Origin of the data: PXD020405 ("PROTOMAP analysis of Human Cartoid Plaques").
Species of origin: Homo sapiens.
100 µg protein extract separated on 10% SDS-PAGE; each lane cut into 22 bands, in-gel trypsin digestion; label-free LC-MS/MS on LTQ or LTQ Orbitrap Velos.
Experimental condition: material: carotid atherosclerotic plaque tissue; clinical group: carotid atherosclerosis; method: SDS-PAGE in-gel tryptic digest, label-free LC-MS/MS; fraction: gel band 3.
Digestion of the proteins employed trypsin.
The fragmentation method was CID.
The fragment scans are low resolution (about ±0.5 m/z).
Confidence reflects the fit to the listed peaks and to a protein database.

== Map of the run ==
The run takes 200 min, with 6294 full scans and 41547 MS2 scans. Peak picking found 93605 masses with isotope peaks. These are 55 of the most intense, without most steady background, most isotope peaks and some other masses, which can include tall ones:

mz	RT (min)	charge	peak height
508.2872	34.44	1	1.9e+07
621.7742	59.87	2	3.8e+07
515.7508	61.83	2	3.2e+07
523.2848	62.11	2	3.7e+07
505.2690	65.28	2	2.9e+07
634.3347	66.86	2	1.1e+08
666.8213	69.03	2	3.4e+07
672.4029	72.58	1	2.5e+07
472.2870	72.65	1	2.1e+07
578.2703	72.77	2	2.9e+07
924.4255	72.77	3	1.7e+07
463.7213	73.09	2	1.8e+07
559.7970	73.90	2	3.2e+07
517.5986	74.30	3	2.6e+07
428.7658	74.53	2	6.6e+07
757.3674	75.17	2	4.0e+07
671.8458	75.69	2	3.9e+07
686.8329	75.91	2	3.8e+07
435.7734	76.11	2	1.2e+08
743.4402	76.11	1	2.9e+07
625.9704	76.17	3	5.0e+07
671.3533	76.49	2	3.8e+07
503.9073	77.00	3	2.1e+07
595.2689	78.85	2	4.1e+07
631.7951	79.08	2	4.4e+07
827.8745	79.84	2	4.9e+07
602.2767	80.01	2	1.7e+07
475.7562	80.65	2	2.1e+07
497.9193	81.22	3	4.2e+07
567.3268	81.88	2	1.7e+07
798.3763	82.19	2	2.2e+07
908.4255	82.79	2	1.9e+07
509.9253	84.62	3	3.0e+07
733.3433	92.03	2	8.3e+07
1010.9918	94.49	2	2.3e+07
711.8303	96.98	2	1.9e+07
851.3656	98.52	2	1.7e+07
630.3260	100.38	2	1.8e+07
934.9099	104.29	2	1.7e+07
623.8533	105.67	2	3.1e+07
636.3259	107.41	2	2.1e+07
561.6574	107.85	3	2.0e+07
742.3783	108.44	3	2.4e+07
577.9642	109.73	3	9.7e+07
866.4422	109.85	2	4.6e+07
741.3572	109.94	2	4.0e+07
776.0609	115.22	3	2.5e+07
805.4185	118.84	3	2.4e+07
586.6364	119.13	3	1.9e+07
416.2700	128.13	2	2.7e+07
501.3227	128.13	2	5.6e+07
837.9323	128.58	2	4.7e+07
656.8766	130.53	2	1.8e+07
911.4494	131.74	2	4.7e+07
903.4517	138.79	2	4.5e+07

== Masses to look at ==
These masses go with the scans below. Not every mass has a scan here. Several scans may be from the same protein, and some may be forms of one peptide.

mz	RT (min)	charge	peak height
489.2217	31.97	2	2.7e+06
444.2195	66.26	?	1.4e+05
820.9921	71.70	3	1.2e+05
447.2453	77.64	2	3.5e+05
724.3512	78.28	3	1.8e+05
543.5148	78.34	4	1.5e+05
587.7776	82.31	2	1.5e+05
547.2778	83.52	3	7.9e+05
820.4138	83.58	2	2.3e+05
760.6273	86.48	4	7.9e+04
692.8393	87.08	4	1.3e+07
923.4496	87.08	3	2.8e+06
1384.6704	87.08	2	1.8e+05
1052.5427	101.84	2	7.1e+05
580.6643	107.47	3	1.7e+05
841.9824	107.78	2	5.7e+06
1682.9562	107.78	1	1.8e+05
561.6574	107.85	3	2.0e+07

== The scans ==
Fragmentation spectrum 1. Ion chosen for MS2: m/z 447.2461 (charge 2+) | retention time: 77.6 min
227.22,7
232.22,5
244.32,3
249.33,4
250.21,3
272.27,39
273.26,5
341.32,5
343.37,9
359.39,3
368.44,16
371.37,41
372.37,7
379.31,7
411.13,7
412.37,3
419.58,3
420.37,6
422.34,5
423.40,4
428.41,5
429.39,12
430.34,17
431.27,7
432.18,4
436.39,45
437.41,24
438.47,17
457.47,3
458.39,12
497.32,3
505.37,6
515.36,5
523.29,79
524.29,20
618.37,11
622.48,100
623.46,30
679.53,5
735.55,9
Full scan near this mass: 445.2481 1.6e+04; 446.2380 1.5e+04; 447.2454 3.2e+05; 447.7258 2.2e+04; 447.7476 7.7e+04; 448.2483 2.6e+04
Assignment: TGIVSGFGR (confidence 99%)
Fragment ions: y2+ at 232.22, a3+ at 244.32, b3+ at 272.27, a4+ at 343.37, y7++ at 368.44, b4+ at 371.37, b4+ isotope at 372.37, y3+ at 379.31, a5+ at 430.34, y4+ at 436.39, b5+ at 458.39, b6-H2O+ at 497.32, y5-H2O+ at 505.37, b6+ at 515.36, y5+ at 523.29, y5+ isotope at 524.29, y6+ at 622.48, y6+ isotope at 623.46, y7+ at 735.55

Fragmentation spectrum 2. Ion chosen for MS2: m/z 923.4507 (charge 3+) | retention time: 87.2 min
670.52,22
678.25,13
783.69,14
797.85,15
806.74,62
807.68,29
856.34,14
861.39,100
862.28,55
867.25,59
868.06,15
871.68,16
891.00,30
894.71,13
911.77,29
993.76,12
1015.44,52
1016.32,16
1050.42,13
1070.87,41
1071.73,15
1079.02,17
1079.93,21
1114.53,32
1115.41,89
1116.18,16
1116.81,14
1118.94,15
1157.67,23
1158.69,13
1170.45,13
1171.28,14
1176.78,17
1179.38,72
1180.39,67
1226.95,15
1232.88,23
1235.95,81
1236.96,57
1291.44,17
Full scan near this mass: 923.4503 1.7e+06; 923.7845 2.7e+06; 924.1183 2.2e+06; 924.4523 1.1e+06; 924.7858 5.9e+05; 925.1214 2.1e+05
Assignment: VAQLEAQC[+57.0215]QEPC[+57.0215]KDTVQIHDITGK (confidence 99%)
Fragment ions: y6+ at 670.52, y12++ at 678.25, y7+ at 783.69, y14++ at 806.74, y22+++ at 867.25, y8+ at 911.77, b17++ or y9-NH3+ at 993.76, y17++ at 1015.44, b18++ at 1050.42, y18++ at 1079.02, y19++ at 1114.53, b19++ at 1118.94, b10+ at 1157.67, b10+ isotope at 1158.69, y20++ at 1179.38, y11+ or y21-H2O++ at 1226.95, b21++ at 1232.88, y21++ at 1235.95

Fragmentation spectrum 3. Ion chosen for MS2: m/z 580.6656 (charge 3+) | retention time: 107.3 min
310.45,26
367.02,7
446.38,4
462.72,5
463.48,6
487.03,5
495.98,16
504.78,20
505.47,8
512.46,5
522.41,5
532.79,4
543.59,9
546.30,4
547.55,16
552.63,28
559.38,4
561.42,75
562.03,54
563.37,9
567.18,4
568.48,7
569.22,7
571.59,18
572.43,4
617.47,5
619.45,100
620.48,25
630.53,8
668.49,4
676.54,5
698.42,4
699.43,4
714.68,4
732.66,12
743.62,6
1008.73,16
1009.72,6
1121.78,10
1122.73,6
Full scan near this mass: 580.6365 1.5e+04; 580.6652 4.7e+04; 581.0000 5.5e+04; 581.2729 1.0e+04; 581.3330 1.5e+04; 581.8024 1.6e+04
Assignment: IH[+57.0215]LISTQSAIPYALR (confidence 30%)
Fragment ions: y5++ at 310.45, y6++ at 367.02, b9-H2O++ at 495.98, b9++ at 504.78, y4+ at 522.41, b10-H2O++ at 552.63, b10++ at 561.42, y5+ at 619.45, y5+ isotope at 620.48, y6+ at 732.66, b9+ at 1008.73, b9+ isotope at 1009.72, b10+ at 1121.78, b10+ isotope at 1122.73

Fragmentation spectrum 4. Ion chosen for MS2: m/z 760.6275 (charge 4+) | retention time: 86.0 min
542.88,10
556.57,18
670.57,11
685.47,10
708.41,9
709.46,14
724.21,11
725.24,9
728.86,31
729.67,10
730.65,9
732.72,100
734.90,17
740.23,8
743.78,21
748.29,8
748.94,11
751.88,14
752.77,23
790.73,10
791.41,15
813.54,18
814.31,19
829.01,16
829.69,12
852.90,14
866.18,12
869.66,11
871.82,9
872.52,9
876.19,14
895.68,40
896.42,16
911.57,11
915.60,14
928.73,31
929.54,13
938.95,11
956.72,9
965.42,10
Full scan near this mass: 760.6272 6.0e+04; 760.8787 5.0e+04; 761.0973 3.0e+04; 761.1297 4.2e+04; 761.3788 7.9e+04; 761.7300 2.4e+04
Assignment: EKVAQLEAQC[+57.0215]QEPC[+57.0215]KD[+14.0157]TVQIHDITGK (confidence 20%); EKVAQLEAQC[+57.0215]QEPC[+57.0215]K[+14.0157]DTVQIHDITGK (confidence 10%)
Fragment ions, assuming the first: b5+ or y10++ at 556.57, y6+ at 670.57, y14++ at 813.54, b8+ at 869.66, y8+ at 911.57

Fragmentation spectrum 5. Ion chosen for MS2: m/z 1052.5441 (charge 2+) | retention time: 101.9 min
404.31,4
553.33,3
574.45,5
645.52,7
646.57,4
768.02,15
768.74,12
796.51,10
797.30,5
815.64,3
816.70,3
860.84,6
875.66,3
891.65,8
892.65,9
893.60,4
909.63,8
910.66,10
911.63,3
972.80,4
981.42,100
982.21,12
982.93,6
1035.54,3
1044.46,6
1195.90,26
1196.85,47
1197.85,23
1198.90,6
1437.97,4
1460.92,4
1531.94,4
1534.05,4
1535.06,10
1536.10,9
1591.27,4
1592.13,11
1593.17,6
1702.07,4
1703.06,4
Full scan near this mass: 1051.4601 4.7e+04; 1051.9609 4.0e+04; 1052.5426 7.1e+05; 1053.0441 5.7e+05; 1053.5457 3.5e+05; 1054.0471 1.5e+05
Assignment: GSP[+15.9949]GAQGPP[+15.9949]GAP[+15.9949]GPLGIAGITGAR (confidence 35%)
Fragment ions: y4+ at 404.31, b7-H2O+ at 553.33, y6+ at 574.45, y7+ at 645.52, y7+ isotope at 646.57, y9+ at 815.64, b11-H2O+ at 891.65, b11-NH3+ at 892.65, b11-NH3+ isotope at 893.60, b11+ at 909.63, y10-H2O+ at 910.66, y13+ at 1195.90, y17+ at 1534.05, y19-NH3+ at 1702.07, y19-NH3+ isotope at 1703.06

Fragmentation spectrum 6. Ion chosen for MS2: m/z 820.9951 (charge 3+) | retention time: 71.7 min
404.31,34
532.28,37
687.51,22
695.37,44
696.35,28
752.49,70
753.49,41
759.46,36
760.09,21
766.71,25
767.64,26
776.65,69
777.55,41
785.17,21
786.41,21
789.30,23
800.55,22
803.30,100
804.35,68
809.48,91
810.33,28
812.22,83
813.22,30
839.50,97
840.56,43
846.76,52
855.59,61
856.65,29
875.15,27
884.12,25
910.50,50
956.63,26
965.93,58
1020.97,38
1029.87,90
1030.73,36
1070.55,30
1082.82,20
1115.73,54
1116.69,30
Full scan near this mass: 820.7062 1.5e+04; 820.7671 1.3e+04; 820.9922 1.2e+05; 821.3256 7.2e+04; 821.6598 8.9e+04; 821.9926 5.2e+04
Assignment: C[+57.0215]HPGTGVDYTC[+57.0215]E[+14.0157]C[+57.0215]ASGYQGDGR (confidence 25%); C[+57.0215]HPGTGVD[+14.0157]YTC[+57.0215]EC[+57.0215]ASGYQGDGR (confidence 10%)
Fragment ions, assuming the first: y4+ at 404.31, y5+ at 532.28, y12++ or b12-H2O++ at 687.51, y6+ at 695.37, y7+ at 752.49, y7+ isotope at 753.49, b13++ at 776.65, b14++ at 812.22, y8+ at 839.50, y8+ isotope at 840.56, b15++ at 855.59, b16-H2O++ at 875.15, b16++ at 884.12, y9+ at 910.50, b17-H2O++ at 956.63, b18++ at 1029.87, y10+ at 1070.55, y20++ at 1082.82, b20++ at 1115.73

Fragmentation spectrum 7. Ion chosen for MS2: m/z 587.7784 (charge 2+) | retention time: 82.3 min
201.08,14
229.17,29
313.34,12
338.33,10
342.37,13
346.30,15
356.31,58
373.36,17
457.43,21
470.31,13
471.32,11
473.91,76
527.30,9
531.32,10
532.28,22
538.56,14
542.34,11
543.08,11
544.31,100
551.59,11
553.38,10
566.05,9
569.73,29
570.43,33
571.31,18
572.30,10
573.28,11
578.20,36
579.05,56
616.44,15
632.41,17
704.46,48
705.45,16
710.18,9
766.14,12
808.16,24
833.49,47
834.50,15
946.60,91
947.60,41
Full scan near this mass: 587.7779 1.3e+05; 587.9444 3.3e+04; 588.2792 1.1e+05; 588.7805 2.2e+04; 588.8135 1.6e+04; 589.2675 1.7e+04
Assignment: VELED[+57.0215]WNGR (confidence 90%)
Fragment ions: b2+ at 229.17, b3+ at 342.37, y3+ at 346.30, y7++ at 473.91, y4+ at 532.28, y8++ at 538.56, precursor-H2O++ at 579.05, y5+ at 704.46, y5+ isotope at 705.45, y6+ at 833.49, y6+ isotope at 834.50, y7+ at 946.60, y7+ isotope at 947.60

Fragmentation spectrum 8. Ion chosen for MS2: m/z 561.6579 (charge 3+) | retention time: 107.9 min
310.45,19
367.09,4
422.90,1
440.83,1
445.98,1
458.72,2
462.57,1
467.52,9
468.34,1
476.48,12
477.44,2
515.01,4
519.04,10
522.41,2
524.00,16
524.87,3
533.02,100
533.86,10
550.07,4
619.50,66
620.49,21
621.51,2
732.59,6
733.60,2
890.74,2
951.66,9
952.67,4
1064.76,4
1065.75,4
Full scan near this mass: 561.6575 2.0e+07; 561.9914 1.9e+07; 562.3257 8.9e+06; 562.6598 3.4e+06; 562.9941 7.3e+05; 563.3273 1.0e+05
Assignment: IHLISTQSAIPYALR (confidence 90%)
Fragment ions: y5++ at 310.45, y6++ at 367.09, b9-H2O++ at 467.52, b9++ at 476.48, y4+ at 522.41, b10-H2O++ or y14+++ at 524.00, b10++ at 533.02, y5+ at 619.50, y5+ isotope at 620.49, y6+ at 732.59, y6+ isotope at 733.60, b9+ at 951.66, b9+ isotope at 952.67, b10+ at 1064.76, b10+ isotope at 1065.75

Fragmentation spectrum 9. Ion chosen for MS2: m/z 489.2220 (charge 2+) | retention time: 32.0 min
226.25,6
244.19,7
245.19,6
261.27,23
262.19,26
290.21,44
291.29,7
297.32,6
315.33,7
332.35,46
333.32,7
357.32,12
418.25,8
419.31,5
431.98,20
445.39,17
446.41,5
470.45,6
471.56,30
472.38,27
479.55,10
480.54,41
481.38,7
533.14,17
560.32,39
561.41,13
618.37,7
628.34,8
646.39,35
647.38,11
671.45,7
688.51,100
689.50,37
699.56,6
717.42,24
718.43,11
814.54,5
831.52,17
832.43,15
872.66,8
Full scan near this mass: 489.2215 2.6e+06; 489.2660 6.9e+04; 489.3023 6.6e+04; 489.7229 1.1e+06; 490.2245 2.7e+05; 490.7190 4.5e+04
Assignment: none found

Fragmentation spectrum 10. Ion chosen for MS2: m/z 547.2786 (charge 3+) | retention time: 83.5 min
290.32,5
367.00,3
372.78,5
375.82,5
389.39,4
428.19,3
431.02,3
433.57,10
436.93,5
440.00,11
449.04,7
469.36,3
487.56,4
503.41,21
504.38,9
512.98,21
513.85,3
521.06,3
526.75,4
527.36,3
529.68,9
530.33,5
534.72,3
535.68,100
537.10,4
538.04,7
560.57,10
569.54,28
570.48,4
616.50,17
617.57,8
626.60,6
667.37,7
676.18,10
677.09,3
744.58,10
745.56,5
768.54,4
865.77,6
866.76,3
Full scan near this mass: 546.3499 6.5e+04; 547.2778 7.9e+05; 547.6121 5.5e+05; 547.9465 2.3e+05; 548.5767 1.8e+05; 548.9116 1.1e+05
Assignment: HPSFPTTQQLNVDR (confidence 99%)
Fragment ions: y2+ at 290.32, y3+ at 389.39, y7++ at 436.93, b8-H2O++ at 440.00, b8++ at 449.04, b4+ at 469.36, y8++ at 487.56, y4+ at 503.41, y4+ isotope at 504.38, b9++ at 512.98, y9++ at 538.04, b10-H2O++ at 560.57, b10++ at 569.54, y5+ at 616.50, y5+ isotope at 617.57, b11++ at 626.60, b6+ at 667.37, b12++ at 676.18, y6+ at 744.58, y6+ isotope at 745.56, b7+ at 768.54

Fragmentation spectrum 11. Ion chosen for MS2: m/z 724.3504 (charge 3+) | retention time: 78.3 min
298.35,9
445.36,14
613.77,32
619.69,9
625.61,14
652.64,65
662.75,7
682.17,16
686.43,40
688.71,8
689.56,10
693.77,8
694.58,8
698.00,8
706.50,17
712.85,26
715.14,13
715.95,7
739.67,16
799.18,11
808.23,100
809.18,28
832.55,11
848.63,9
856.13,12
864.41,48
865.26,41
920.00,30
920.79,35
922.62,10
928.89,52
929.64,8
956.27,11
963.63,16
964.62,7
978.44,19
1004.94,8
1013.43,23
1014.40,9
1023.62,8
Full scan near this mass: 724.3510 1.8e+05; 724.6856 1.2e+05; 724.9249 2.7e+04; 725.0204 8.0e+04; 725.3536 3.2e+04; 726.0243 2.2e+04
Assignment: DTVQIHDITGKDC[+57.0215]QDIANK (confidence 99%)
Fragment ions: b3-H2O+ at 298.35, y4+ at 445.36, y16+++ at 619.69, y11++ at 625.61, y17+++ at 652.64, b12++ at 662.75, y12++ at 682.17, y18+++ at 686.43, y13++ at 739.67, y14-H2O++ at 799.18, y14++ at 808.23, y7+ at 848.63, b16++ at 920.79, b8+ at 922.62, y16++ at 928.89, b17++ at 956.27, y8+ at 963.63, y8+ isotope at 964.62, y17++ at 978.44, b18++ at 1013.43, b9+ at 1023.62

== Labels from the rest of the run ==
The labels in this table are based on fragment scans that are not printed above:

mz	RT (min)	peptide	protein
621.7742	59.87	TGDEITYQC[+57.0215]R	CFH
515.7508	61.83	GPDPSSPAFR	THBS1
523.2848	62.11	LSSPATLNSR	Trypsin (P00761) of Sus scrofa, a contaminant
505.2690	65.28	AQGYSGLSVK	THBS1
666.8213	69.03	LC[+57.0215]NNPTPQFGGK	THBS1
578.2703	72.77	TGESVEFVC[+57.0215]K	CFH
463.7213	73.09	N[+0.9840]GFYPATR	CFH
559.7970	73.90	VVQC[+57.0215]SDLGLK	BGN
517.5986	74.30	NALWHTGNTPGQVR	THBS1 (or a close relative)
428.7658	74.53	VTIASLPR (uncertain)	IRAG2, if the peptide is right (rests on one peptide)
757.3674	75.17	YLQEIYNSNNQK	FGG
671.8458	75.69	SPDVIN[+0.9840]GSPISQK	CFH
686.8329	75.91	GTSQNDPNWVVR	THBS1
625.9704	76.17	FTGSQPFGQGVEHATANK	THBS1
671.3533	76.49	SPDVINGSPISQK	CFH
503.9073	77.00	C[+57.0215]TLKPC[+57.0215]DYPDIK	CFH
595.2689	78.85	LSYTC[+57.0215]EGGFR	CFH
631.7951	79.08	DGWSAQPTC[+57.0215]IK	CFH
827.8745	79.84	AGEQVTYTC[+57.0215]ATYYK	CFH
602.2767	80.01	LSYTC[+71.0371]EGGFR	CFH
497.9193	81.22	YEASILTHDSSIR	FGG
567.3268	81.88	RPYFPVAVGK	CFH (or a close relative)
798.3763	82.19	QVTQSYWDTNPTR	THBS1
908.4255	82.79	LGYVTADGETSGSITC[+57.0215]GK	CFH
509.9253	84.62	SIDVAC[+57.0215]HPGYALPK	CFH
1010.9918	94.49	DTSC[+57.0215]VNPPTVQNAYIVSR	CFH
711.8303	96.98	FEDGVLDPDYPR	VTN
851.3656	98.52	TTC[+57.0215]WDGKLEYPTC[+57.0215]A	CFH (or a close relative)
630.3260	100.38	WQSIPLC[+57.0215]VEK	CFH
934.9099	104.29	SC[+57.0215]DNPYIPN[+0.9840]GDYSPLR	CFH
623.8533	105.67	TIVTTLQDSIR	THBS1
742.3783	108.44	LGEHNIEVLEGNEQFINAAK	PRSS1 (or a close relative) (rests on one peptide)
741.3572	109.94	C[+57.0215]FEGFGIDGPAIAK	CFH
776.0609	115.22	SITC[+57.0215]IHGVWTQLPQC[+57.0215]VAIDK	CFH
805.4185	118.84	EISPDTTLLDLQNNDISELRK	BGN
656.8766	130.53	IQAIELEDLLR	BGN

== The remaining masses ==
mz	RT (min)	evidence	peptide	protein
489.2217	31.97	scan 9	not assigned	-
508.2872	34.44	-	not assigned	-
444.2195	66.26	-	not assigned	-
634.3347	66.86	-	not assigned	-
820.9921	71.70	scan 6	C[+57.0215]HPGTGVDYTC[+57.0215]E[+14.0157]C[+57.0215]ASGYQGDGR (only a guess)	NID2, if the peptide is right
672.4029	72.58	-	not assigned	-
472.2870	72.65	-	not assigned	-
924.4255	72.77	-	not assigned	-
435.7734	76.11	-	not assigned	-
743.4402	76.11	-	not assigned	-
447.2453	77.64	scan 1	TGIVSGFGR	F10
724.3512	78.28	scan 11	DTVQIHDITGKDC[+57.0215]QDIANK	FGG
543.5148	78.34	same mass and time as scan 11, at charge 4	DTVQIHDITGKDC[+57.0215]QDIANK	FGG
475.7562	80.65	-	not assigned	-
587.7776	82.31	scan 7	VELED[+57.0215]WNGR	FGG
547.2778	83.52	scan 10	HPSFPTTQQLNVDR	NID2
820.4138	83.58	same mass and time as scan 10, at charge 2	HPSFPTTQQLNVDR	NID2
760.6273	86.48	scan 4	EKVAQLEAQC[+57.0215]QEPC[+57.0215]KD[+14.0157]TVQIHDITGK (only a guess)	FGG, if the peptide is right
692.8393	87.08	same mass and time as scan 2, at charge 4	VAQLEAQC[+57.0215]QEPC[+57.0215]KDTVQIHDITGK	FGG
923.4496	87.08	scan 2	VAQLEAQC[+57.0215]QEPC[+57.0215]KDTVQIHDITGK	FGG
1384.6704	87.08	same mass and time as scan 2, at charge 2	VAQLEAQC[+57.0215]QEPC[+57.0215]KDTVQIHDITGK	FGG
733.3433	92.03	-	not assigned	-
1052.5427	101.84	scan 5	GSP[+15.9949]GAQGPP[+15.9949]GAP[+15.9949]GPLGIAGITGAR (only a guess)	COL3A1, if the peptide is right
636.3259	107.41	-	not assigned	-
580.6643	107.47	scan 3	IH[+57.0215]LISTQSAIPYALR (only a guess)	FGG, if the peptide is right
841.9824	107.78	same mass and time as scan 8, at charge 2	IHLISTQSAIPYALR	FGG
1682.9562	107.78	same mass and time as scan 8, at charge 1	IHLISTQSAIPYALR	FGG
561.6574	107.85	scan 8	IHLISTQSAIPYALR	FGG
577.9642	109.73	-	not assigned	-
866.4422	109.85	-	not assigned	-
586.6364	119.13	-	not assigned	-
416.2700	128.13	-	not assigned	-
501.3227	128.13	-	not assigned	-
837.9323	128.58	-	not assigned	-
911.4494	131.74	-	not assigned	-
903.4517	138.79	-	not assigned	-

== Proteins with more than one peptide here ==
- Scans 2, 7, 8 and 11: 4 peptides of Fibrinogen gamma chain (FGG, P02679). These scans cover residues 154-185 and 259-282 of its 453 residues. Scans 3 and 4 may belong here too.